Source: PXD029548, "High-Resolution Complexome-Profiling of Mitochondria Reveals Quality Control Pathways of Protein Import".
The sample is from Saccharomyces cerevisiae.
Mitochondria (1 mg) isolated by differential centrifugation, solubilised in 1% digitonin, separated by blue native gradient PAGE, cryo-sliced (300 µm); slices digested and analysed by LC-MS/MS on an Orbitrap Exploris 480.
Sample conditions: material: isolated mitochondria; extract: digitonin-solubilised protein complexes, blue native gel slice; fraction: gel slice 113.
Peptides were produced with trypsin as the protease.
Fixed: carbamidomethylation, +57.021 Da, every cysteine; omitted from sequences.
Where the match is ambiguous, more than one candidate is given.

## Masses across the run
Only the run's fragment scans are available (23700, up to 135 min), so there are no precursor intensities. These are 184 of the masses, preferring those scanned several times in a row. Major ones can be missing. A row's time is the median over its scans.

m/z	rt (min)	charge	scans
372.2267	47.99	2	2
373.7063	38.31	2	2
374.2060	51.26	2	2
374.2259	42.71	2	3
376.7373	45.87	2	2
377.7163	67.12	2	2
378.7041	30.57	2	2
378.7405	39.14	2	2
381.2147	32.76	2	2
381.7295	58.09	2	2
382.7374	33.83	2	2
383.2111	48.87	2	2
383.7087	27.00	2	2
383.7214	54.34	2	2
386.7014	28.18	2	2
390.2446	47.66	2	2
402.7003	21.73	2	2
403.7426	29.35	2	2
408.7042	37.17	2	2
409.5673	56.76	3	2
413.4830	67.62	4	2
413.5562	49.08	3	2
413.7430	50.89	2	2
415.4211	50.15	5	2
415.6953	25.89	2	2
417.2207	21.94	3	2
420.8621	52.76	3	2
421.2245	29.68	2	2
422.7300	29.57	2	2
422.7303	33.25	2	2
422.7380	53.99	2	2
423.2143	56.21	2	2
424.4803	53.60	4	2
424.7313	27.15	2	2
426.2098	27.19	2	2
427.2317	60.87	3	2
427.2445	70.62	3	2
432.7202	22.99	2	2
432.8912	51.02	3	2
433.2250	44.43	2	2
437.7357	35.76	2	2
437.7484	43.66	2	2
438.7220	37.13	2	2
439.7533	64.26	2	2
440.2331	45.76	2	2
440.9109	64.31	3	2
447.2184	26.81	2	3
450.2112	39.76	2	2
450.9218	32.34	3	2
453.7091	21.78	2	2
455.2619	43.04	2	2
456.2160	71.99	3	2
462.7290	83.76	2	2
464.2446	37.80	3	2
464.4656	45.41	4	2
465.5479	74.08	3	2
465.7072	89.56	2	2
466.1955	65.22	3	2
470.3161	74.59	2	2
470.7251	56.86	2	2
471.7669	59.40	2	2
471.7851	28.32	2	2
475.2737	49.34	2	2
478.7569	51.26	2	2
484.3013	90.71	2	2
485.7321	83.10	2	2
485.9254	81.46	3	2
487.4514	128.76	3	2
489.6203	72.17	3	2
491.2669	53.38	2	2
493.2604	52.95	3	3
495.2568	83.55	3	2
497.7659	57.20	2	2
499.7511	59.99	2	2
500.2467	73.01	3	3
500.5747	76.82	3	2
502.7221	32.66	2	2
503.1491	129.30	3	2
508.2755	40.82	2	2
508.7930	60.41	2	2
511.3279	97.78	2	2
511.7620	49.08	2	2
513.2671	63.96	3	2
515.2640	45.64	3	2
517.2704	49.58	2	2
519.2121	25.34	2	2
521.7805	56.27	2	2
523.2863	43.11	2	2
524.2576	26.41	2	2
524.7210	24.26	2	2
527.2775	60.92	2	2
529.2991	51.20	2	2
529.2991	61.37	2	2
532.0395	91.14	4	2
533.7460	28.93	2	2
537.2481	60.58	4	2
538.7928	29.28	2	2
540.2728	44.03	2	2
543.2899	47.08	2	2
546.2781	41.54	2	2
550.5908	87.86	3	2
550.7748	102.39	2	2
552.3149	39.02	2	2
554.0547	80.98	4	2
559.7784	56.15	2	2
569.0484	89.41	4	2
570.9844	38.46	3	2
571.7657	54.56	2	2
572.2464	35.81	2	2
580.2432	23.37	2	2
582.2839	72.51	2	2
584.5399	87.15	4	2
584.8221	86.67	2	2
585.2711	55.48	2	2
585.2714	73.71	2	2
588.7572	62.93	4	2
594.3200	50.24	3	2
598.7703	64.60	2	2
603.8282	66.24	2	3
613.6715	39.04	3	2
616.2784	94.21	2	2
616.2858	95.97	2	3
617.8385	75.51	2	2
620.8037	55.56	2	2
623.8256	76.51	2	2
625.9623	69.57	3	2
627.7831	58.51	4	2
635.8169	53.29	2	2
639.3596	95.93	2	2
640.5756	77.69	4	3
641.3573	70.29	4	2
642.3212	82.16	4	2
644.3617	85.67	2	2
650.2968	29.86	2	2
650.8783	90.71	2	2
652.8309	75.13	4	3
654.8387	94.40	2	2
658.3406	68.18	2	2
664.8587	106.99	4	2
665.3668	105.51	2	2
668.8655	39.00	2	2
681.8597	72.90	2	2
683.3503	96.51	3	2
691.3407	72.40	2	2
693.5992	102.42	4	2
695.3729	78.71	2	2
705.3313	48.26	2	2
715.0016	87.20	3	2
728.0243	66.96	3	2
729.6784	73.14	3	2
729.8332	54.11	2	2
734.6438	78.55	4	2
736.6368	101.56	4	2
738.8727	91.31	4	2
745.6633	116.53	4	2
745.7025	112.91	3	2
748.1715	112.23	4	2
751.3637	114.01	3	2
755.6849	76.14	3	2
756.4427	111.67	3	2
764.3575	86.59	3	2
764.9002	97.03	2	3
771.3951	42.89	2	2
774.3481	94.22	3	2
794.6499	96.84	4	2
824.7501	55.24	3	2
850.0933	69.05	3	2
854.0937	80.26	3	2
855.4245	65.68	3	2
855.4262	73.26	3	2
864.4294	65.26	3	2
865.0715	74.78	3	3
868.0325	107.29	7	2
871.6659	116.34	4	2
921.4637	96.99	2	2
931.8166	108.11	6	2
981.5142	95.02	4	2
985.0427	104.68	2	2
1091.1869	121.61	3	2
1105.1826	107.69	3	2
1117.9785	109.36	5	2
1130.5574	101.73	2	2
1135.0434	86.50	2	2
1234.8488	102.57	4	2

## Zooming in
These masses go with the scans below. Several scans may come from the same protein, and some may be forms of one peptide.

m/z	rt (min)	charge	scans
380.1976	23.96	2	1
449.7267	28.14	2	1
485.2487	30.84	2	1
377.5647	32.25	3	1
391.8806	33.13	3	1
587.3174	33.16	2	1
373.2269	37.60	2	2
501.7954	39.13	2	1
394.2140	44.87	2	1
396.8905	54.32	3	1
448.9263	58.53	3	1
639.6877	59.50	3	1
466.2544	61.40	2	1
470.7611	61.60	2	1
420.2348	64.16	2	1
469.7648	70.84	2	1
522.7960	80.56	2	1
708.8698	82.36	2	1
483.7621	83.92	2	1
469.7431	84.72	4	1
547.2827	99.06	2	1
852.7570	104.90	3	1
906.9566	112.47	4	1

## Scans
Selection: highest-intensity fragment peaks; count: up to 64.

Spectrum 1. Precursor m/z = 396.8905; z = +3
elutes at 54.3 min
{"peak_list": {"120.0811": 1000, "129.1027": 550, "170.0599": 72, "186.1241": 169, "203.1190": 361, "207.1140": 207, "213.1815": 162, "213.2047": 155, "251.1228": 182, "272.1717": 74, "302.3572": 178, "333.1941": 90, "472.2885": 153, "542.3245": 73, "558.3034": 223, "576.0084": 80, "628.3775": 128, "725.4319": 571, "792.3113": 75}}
Possible identities:
#1 FMGKPGVLSPR, highly likely
Interpreted peaks: F immonium 120.0811, GK internal 186.1241, a_2 251.1228, y_2 272.1717, y_4 472.2885, y_6 628.3775, y_7 725.4319

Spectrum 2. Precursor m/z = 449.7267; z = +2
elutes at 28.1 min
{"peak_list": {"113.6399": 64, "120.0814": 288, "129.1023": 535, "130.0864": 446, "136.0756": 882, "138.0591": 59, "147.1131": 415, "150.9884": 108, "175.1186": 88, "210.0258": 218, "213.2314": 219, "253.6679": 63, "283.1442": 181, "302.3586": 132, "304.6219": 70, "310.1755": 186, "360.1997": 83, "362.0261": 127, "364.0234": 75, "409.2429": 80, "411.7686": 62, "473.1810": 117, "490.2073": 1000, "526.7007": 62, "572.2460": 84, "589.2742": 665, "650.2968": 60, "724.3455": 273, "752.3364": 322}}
Possible identities:
#1 RMSDVYK, highly likely
Interpreted peaks: y_1-H2O 129.1023, y_1-NH3 130.0864, Y immonium 136.0756, y_1 147.1131, y_2 310.1755, y_3 409.2429, b_4-NH3 473.1810, b_4 490.2073, b_5-NH3 572.2460, b_5 589.2742, a_6 724.3455, b_6 752.3364

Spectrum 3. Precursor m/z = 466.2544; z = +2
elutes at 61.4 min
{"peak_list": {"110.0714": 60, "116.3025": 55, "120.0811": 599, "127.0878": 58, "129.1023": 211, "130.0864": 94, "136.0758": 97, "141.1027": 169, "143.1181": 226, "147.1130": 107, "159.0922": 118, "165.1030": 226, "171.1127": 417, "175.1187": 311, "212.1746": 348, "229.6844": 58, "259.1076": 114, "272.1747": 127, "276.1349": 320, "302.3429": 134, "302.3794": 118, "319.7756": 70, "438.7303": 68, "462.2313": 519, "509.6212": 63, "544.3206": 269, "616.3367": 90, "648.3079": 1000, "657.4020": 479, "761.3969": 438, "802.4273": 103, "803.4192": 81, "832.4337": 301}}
Possible identities:
#1 VAIWSAER, almost certain
Interpreted peaks: a_2 143.1181, W immonium 159.0922, b_2 171.1127, y_1 175.1187, y_4 462.2313, y_5 648.3079, y_6 761.3969, y_7 832.4337

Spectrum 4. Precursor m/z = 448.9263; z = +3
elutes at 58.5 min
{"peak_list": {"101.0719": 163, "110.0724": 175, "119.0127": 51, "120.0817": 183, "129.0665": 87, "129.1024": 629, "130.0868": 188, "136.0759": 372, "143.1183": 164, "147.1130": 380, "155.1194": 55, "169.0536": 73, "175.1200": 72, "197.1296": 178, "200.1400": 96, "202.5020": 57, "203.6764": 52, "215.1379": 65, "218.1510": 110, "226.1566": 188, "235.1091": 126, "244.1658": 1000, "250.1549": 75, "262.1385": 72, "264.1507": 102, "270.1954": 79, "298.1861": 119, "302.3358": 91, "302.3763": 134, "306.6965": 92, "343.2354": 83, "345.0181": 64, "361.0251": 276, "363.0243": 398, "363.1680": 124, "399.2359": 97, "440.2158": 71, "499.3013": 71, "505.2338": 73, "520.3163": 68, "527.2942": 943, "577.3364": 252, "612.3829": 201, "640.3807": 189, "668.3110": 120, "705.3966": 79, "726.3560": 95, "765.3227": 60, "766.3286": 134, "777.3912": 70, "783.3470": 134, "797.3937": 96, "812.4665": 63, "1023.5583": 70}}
Possible identities:
#1 IREQIQAYVPK, almost certain
Interpreted peaks: Q immonium 101.0719, y_1-H2O 129.1024, y_1-NH3 130.0868, Y immonium 136.0759, y_1 147.1130, VP internal 197.1296, y_2-H2O 226.1566, AY internal 235.1091, y_2 244.1658, b_4++ 264.1507, b_2 270.1954, y_3 343.2354, QAY internal 363.1680, b_3 399.2359, a_4 499.3013, b_4 527.2942, y_5 577.3364, a_5 612.3829, b_5 640.3807, y_6 705.3966

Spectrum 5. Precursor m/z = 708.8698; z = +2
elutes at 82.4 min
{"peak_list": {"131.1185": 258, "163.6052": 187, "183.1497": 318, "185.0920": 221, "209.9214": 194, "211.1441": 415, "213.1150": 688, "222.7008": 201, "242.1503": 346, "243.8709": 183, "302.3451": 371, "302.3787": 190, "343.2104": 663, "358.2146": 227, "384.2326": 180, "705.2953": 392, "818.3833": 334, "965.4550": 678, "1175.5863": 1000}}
Possible identities:
#1 IQPLFISCDPAR, highly likely
Interpreted peaks: PL-CO internal 183.1497, PL internal 211.1441, b_2 242.1503, y_3 343.2104, PLF internal 358.2146, y_6 705.2953, y_7 818.3833, y_8 965.4550, y_10 1175.5863

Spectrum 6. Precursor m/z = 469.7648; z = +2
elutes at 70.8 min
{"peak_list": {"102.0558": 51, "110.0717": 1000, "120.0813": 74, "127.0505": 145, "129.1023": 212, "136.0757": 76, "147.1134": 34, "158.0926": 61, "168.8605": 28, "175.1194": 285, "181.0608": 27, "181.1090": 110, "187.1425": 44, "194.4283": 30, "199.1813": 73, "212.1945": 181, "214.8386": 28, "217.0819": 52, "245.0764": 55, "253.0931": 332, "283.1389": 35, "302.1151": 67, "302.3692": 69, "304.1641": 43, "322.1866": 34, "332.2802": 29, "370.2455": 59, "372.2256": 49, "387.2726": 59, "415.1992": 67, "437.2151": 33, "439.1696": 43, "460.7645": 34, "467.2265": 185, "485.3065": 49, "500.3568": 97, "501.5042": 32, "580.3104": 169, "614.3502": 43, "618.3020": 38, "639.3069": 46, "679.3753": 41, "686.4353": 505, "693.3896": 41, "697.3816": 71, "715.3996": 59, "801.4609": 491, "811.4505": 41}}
Possible identities:
#1 HDWIVLR, almost certain
Interpreted peaks: H immonium 110.0717, y_1-NH3 158.0926, y_1 175.1194, b_2 253.0931, DW internal 302.1151, y_3-NH3 370.2455, y_3 387.2726, DWI internal 415.1992, b_3 439.1696, precursor-H2O++ 460.7645, y_4 500.3568, y_5 686.4353, y_6 801.4609

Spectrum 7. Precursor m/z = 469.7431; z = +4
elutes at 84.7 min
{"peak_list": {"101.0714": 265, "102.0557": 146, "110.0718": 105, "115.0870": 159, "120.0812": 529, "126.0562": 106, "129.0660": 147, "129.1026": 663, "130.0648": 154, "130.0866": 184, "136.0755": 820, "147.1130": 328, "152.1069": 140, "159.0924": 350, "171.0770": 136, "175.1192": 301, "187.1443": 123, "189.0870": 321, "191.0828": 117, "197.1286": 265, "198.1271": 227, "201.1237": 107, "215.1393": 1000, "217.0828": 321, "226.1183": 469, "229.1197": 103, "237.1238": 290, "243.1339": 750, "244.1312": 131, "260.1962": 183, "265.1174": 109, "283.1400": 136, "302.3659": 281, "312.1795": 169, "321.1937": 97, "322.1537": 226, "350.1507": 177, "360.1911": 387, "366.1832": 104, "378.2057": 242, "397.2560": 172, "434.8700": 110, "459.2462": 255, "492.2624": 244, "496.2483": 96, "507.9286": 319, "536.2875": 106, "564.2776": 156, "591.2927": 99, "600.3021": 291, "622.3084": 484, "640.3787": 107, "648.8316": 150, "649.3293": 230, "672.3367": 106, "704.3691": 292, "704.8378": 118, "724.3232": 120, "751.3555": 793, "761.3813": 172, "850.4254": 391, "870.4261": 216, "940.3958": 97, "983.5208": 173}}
Possible identities:
#1 LTYWISELDDKDHIK, almost certain
Interpreted peaks: E immonium 102.0557, H immonium 110.0718, y_1-H2O 129.1026, y_1-NH3 130.0866, Y immonium 136.0755, y_1 147.1130, W immonium 159.0924, a_2 187.1443, b_2-H2O 197.1286, b_2 215.1393, y_2 260.1962, y_5-NH3++ 312.1795, b_3-H2O 360.1911, b_3 378.2057, y_3 397.2560, y_8++ 492.2624, a_4 536.2875, b_4 564.2776, y_10-H2O++ 591.2927, y_10++ 600.3021, y_5 640.3787, y_7 870.4261, y_8 983.5208

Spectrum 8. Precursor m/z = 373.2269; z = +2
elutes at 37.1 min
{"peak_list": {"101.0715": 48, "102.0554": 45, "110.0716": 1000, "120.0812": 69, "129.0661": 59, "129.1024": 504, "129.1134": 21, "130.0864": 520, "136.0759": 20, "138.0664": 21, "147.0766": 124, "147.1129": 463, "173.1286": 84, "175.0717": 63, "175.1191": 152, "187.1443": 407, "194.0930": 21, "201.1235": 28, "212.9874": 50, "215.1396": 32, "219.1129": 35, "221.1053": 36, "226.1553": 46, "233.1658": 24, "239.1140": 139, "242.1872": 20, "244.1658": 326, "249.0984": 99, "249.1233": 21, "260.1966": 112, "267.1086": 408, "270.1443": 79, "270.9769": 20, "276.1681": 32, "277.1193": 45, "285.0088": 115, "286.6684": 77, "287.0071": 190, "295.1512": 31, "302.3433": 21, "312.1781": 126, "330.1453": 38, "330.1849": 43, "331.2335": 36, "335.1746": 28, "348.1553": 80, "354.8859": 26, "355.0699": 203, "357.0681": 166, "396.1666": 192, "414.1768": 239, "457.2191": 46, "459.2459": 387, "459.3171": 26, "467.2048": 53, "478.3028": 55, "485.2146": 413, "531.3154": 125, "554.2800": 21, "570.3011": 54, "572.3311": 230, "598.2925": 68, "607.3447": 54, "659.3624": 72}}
Possible identities: not identified

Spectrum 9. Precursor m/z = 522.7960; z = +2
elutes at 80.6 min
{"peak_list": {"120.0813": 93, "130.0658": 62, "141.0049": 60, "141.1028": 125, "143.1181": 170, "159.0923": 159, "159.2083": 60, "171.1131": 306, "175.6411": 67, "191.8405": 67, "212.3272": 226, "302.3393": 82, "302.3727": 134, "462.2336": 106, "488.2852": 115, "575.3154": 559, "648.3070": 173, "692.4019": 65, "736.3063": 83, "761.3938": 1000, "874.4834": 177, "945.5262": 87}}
Against scan 3, the neutral mass is about 113.08 Da heavier. The peaks in common include that scan's b_2. Moved by the same mass: scan 3's y_4 to 575.3154 (y_5 here), y_5 to 761.3938 (y_6 here), y_6 to 874.4834 (y_7 here), y_7 to 945.5262 (y_8 here).
Possible identities:
#1 VAIWSAERI, almost certain
Interpreted peaks: a_2 143.1181, W immonium 159.0923, b_2 171.1131, y_4 488.2852, y_5 575.3154, y_6 761.3938, y_7 874.4834, y_8 945.5262

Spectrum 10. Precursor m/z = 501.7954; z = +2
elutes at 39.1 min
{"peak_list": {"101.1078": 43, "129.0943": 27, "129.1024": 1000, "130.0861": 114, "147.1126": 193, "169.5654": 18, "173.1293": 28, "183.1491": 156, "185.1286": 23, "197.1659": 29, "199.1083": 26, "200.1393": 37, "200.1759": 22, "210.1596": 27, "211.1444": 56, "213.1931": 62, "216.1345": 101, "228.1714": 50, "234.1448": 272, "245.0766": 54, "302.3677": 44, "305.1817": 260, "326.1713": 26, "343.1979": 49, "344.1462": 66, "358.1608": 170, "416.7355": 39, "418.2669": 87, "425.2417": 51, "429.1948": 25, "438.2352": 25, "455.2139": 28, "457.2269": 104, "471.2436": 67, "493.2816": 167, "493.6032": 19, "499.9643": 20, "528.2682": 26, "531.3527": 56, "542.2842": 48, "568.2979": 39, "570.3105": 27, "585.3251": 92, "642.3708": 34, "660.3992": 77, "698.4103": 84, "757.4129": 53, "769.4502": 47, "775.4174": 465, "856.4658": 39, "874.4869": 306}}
Possible identities:
#1 KVDELIASK, almost certain
Interpreted peaks: a_1 101.1078, y_1-H2O 129.1024, y_1-NH3 130.0861, y_1 147.1126, IA internal 185.1286, a_2 200.1759, b_2-H2O 210.1596, b_2-NH3 211.1444, y_2-H2O 216.1345, b_2 228.1714, y_2 234.1448, DE internal 245.0766, y_3 305.1817, b_3-NH3 326.1713, b_3 343.1979, VDE internal 344.1462, DEL internal 358.1608, y_4 418.2669, b_4-NH3 455.2139, VDEL internal 457.2269, DELI internal 471.2436, precursor-NH3++ 493.2816, y_5 531.3527, b_5-NH3 568.2979, b_5 585.3251, y_6 660.3992, b_6 698.4103, y_7-H2O 757.4129, b_7 769.4502, y_7 775.4174, b_8 856.4658, y_8 874.4869

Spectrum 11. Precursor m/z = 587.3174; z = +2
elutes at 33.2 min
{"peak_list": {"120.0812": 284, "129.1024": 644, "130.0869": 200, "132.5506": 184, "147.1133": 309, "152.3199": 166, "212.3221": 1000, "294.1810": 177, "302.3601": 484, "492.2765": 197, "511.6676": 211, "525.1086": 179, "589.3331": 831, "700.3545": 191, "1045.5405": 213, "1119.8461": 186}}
Possible identities:
#1 KAEQQPPTFK, almost certain
Interpreted peaks: F immonium 120.0812, y_1-H2O 129.1024, y_1-NH3 130.0869, y_1 147.1133, y_2 294.1810, y_4 492.2765, y_5 589.3331, y_6-NH3 700.3545, y_9 1045.5405

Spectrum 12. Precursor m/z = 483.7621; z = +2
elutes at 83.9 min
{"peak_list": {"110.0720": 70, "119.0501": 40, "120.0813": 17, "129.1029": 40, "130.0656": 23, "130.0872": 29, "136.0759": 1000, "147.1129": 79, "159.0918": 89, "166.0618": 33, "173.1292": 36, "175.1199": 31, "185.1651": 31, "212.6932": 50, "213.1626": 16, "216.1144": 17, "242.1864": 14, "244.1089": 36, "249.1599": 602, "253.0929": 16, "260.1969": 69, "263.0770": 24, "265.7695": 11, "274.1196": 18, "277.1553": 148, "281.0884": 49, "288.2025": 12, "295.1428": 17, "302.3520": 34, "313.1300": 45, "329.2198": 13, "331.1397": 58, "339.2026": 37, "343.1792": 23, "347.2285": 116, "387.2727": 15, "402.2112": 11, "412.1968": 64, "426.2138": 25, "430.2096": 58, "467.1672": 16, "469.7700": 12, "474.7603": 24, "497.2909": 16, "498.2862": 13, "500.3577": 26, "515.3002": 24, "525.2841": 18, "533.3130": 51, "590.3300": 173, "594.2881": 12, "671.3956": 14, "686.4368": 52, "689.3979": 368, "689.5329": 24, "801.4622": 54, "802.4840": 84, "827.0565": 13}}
Possible identities:
#1 [Formyl]-HDWIVLR, about even
Interpreted peaks: H immonium 110.0720, W immonium 159.0918, b_1 166.0618, y_1 175.1199, a_2 253.0929, b_2-H2O 263.0770, b_2 281.0884, y_2 288.2025, y_3 387.2727, b_3 467.1672, precursor-H2O++ 474.7603, y_4 500.3577, y_5 686.4368, y_6 801.4622

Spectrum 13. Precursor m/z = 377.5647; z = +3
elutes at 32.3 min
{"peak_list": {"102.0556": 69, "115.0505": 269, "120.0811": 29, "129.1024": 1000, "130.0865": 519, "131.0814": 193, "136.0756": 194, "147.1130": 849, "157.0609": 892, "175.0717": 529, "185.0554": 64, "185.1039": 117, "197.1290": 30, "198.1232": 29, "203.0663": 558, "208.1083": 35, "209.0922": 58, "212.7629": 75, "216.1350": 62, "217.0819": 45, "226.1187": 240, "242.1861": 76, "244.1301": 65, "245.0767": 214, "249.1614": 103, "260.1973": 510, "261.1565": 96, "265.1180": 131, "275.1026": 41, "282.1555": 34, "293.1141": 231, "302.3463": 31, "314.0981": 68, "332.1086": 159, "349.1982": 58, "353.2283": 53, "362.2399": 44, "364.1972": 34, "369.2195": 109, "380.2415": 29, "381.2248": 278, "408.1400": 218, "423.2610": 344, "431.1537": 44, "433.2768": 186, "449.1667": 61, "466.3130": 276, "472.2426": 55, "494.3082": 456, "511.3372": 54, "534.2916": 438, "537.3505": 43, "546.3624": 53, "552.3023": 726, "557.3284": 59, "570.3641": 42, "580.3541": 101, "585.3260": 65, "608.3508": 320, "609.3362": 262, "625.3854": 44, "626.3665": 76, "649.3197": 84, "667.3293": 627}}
Relative to scan 10, this peptide measures about 128.10 Da heavier. Shared peaks include scan 10's b_5 and y_1. Moved by the same mass: that scan's y_2 to 362.2399 (y_3 here), y_3 to 433.2768 (y_4 here), y_4 to 546.3624 (y_5 here).
Possible identities:
#1 KVDELIASKK, highly likely
Interpreted peaks: E immonium 102.0556, y_1-H2O 129.1024, y_1-NH3 130.0865, y_1 147.1130, y_3 362.2399, y_4 433.2768, b_4 472.2426, y_5 546.3624, a_5 557.3284, b_5 585.3260

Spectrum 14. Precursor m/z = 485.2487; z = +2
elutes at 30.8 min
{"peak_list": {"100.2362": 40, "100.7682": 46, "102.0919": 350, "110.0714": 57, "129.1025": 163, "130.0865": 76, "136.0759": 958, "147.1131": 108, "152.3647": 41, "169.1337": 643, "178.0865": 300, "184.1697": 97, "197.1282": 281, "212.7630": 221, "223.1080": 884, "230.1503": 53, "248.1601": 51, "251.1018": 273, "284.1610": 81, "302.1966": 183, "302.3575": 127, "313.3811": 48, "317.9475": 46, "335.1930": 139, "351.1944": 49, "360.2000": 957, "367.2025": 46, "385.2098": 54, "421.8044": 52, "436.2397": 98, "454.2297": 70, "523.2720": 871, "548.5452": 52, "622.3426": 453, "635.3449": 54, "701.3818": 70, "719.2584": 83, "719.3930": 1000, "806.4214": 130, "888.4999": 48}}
Possible identities:
#1 YSPVSTSTK, almost certain
Interpreted peaks: y_1-H2O 129.1025, y_1-NH3 130.0865, Y immonium 136.0759, y_1 147.1131, PV-CO internal 169.1337, PV internal 197.1282, a_2 223.1080, y_2-H2O 230.1503, y_2 248.1601, b_2 251.1018, SPV internal 284.1610, y_3 335.1930, y_7-H2O++ 351.1944, y_7++ 360.2000, PVST internal 385.2098, y_4 436.2397, y_5 523.2720, y_6 622.3426, y_7-H2O 701.3818, y_7 719.3930, y_8 806.4214

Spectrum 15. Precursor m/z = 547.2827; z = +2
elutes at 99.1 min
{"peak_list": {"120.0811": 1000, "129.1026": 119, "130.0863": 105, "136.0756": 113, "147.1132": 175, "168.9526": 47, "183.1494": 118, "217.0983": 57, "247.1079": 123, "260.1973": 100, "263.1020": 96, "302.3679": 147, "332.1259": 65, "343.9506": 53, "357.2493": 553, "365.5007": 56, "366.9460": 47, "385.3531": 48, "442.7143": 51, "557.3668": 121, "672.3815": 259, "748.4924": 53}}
Possible identities:
#1 [Gln->pyro-Glu]-QYFDSLPLK, almost certain
Interpreted peaks: F immonium 120.0811, y_1-H2O 129.1026, y_1-NH3 130.0863, Y immonium 136.0756, y_1 147.1132, a_2 247.1079, y_2 260.1973, FD internal 263.1020, y_3 357.2493, y_5 557.3668

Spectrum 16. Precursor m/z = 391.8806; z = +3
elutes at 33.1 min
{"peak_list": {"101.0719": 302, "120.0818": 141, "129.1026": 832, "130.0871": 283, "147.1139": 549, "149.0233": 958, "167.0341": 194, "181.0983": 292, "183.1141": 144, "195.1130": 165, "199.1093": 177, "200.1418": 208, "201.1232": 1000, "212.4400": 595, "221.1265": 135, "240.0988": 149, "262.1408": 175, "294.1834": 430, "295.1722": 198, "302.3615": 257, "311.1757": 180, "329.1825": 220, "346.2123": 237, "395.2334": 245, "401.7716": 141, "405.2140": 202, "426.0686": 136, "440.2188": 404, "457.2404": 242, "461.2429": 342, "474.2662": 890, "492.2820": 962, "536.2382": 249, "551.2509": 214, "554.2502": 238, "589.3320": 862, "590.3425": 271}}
Same neutral mass as scan 11, in a different charge state and at about the same time. Recurring here: scan 11's y_1, y_2, y_4 and y_5.
Possible identities:
#1 KAEQQPPTFK, almost certain
Interpreted peaks: Q immonium 101.0719, F immonium 120.0818, y_1-H2O 129.1026, y_1-NH3 130.0871, y_1 147.1139, PT-H2O internal 181.0983, b_2-NH3 183.1141, PP internal 195.1130, PT internal 199.1093, b_2 200.1418, y_2 294.1834, y_5++ 295.1722, b_3-H2O 311.1757, b_3 329.1825, y_3 395.2334, b_4-NH3 440.2188, b_4 457.2404, y_4-H2O 474.2662, y_4 492.2820, y_5 589.3320

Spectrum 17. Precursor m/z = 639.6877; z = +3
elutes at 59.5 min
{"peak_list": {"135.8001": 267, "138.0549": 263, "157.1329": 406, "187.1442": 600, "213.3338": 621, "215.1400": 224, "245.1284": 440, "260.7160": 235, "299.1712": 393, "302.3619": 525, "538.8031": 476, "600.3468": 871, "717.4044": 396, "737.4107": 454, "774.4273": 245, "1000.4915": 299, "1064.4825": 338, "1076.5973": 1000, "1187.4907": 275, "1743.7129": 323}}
Possible identities:
#1 AINANPFLPNKHPVTQR, highly likely
Interpreted peaks: a_2 157.1329, PF internal 245.1284, b_3 299.1712, y_9++ 538.8031, y_5 600.3468, y_12++ 717.4044, y_6 737.4107, y_13++ 774.4273, y_9 1076.5973

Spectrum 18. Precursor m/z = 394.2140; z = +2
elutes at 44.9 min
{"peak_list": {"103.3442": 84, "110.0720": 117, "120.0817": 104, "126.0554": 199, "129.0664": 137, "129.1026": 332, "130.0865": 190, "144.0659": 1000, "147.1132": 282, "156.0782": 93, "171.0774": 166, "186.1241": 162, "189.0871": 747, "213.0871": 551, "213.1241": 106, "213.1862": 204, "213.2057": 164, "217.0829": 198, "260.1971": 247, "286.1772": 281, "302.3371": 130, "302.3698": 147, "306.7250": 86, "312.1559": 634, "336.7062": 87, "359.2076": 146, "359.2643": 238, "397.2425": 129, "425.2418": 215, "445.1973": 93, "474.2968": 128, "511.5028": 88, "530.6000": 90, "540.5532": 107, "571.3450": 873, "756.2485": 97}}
Possible identities:
#1 DTPDVLK, almost certain
Interpreted peaks: y_1-H2O 129.1026, y_1-NH3 130.0865, y_1 147.1132, a_2 189.0871, b_2 217.0829, y_2 260.1971, y_5++ 286.1772, PDV internal 312.1559, y_6++ 336.7062, y_3 359.2643, PDVL internal 425.2418, y_4 474.2968, y_5 571.3450

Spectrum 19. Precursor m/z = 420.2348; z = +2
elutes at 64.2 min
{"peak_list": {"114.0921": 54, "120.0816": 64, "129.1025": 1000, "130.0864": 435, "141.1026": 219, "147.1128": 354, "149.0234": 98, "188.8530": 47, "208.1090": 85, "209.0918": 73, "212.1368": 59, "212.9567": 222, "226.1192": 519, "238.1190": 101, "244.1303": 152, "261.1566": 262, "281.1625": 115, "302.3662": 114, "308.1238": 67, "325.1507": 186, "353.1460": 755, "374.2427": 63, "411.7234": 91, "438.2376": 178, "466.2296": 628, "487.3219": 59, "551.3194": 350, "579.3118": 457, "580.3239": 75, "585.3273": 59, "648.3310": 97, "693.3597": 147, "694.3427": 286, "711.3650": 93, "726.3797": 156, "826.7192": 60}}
Possible identities: not identified

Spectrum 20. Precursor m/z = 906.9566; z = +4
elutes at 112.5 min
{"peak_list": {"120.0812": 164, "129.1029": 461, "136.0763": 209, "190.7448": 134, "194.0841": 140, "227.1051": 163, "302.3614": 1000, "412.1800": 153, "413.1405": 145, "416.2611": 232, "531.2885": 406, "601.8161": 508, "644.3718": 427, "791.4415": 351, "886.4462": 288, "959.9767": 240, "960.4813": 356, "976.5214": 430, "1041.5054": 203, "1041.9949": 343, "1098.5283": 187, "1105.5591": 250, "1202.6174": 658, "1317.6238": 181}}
Possible identities:
#1 DVKPNQDYLVDHSIFFYLIDPEGQFIDALGR, highly likely
Interpreted peaks: F immonium 120.0812, Y immonium 136.0763, PEGQ internal 412.1800, y_4 416.2611, y_5 531.2885, y_11++ 601.8161, y_6 644.3718, y_7 791.4415, b_15++ 886.4462, b_16++ 959.9767, b_16++ isotope 960.4813, y_9 976.5214, b_17++ 1041.5054, y_10 1105.5591, y_11 1202.6174

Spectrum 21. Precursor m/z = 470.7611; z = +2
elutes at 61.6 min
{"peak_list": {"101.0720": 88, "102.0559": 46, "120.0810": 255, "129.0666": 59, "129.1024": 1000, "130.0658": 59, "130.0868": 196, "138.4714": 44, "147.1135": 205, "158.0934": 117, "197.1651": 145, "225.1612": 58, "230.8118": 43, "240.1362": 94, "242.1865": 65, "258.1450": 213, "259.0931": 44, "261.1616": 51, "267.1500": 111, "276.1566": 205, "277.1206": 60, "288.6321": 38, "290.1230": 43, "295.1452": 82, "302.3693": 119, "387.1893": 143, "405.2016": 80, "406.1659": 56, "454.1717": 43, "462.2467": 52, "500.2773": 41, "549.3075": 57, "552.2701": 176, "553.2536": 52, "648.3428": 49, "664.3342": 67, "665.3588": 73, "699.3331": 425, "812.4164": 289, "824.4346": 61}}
Possible identities:
#1 KLFFEEK, almost certain
Interpreted peaks: E immonium 102.0559, F immonium 120.0810, y_1-H2O 129.1024, y_1-NH3 130.0868, y_1 147.1135, b_2-NH3 225.1612, b_2 242.1865, y_2-H2O 258.1450, EE internal 259.0931, LF internal 261.1616, FF-CO internal 267.1500, y_2 276.1566, FE internal 277.1206, FF internal 295.1452, y_3-H2O 387.1893, y_3 405.2016, precursor-NH3++ 462.2467, y_4 552.2701, b_5-NH3 648.3428, b_5 665.3588, y_5 699.3331, y_6 812.4164

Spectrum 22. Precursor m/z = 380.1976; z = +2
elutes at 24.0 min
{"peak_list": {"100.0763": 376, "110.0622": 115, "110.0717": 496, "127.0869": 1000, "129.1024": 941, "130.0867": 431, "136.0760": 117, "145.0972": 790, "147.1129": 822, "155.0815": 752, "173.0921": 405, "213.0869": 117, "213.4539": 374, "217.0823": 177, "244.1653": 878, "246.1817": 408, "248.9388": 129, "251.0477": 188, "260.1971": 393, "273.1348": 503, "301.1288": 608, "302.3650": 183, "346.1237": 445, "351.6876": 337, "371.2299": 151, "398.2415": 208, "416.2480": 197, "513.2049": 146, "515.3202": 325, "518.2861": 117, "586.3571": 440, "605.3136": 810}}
Possible identities:
#1 GPSEEIK, almost certain
Interpreted peaks: a_2 127.0869, y_1-H2O 129.1024, y_1-NH3 130.0867, y_1 147.1129, b_2 155.0815, y_2 260.1971, SEE internal 346.1237, y_6++ 351.6876, y_3-H2O 371.2299, y_4 518.2861, y_5 605.3136

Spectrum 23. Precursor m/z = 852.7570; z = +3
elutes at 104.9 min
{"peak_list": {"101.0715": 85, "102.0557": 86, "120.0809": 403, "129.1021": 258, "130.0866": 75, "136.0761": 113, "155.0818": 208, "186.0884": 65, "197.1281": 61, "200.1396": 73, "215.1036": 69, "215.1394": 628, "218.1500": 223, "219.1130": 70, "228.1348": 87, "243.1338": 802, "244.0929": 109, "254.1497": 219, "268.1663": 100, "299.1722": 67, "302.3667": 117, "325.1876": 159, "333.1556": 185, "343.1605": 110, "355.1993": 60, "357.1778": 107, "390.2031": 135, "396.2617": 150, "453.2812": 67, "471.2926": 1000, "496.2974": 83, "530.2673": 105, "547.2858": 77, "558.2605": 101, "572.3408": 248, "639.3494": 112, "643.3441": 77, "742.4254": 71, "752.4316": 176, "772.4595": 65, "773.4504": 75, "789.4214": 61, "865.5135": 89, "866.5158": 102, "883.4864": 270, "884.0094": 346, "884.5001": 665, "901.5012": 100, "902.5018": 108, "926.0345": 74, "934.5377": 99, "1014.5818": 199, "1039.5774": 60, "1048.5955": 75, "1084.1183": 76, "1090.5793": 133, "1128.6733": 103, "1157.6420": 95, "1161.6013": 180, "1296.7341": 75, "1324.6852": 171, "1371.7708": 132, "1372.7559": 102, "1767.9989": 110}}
Possible identities:
#1 VDQAGELGADYIYAGQYFVLAHR, highly likely
Interpreted peaks: Q immonium 101.0715, E immonium 102.0557, F immonium 120.0809, Y immonium 136.0761, b_2 215.1036, b_3 343.1605, y_4 496.2974, y_6 742.4254, y_9 1090.5793, y_10 1161.6013, y_11 1324.6852

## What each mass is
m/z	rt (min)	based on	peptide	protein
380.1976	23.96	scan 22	GPSEEIK	CAT5
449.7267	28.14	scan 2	RMSDVYK	MRPL25
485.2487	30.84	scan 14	YSPVSTSTK	MRPL25
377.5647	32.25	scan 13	KVDELIASKK	MRPL25
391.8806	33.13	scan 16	KAEQQPPTFK	CYC3
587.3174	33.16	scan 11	KAEQQPPTFK	CYC3
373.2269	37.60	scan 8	no label	-
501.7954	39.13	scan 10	KVDELIASK	MRPL25
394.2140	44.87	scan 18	DTPDVLK	SCO2
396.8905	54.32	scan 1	FMGKPGVLSPR	CYC3
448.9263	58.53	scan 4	IREQIQAYVPK	SCO2
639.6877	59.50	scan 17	AINANPFLPNKHPVTQR	MRPL25
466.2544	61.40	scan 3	VAIWSAER	CAT5
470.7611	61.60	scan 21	KLFFEEK	MRPL25
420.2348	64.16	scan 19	no label	-
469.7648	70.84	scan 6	HDWIVLR	CYC3
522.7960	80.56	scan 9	VAIWSAERI	CAT5
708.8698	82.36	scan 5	IQPLFISCDPAR	SCO2
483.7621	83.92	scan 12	[Formyl]-HDWIVLR (only a guess)	CYC3, if the peptide is right
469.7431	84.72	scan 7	LTYWISELDDKDHIK	SCO2
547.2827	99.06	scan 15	[Gln->pyro-Glu]-QYFDSLPLK	MRPL25
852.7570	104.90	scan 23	VDQAGELGADYIYAGQYFVLAHR	CAT5
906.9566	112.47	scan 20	DVKPNQDYLVDHSIFFYLIDPEGQFIDALGR	SCO2

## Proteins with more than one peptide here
- Scans 1, 6, 11 and 16: 3 peptides of Holocytochrome-c synthase (CYC3, P06182). These scans cover residues 159-169, 193-199 and 203-212 of its 269 residues. Scan 12 may belong here too.
- Scans 2, 10, 13, 14, 15, 17 and 21: 7 peptides of Large ribosomal subunit protein mL59 (MRPL25, P23369). These scans cover residues 5-13, 27-52, 62-68, 87-93 and 128-137 of its 157 residues.
- Scans 3, 9, 22 and 23: 4 peptides of 5-demethoxyubiquinone hydroxylase, mitochondrial (CAT5, P41735). These scans cover residues 58-80, 175-181 and 225-233 of its 233 residues.
- Scans 4, 5, 7, 18 and 20: 5 peptides of Protein SCO2, mitochondrial (SCO2, P38072). These scans cover residues 165-198, 234-264 and 275-285 of its 301 residues.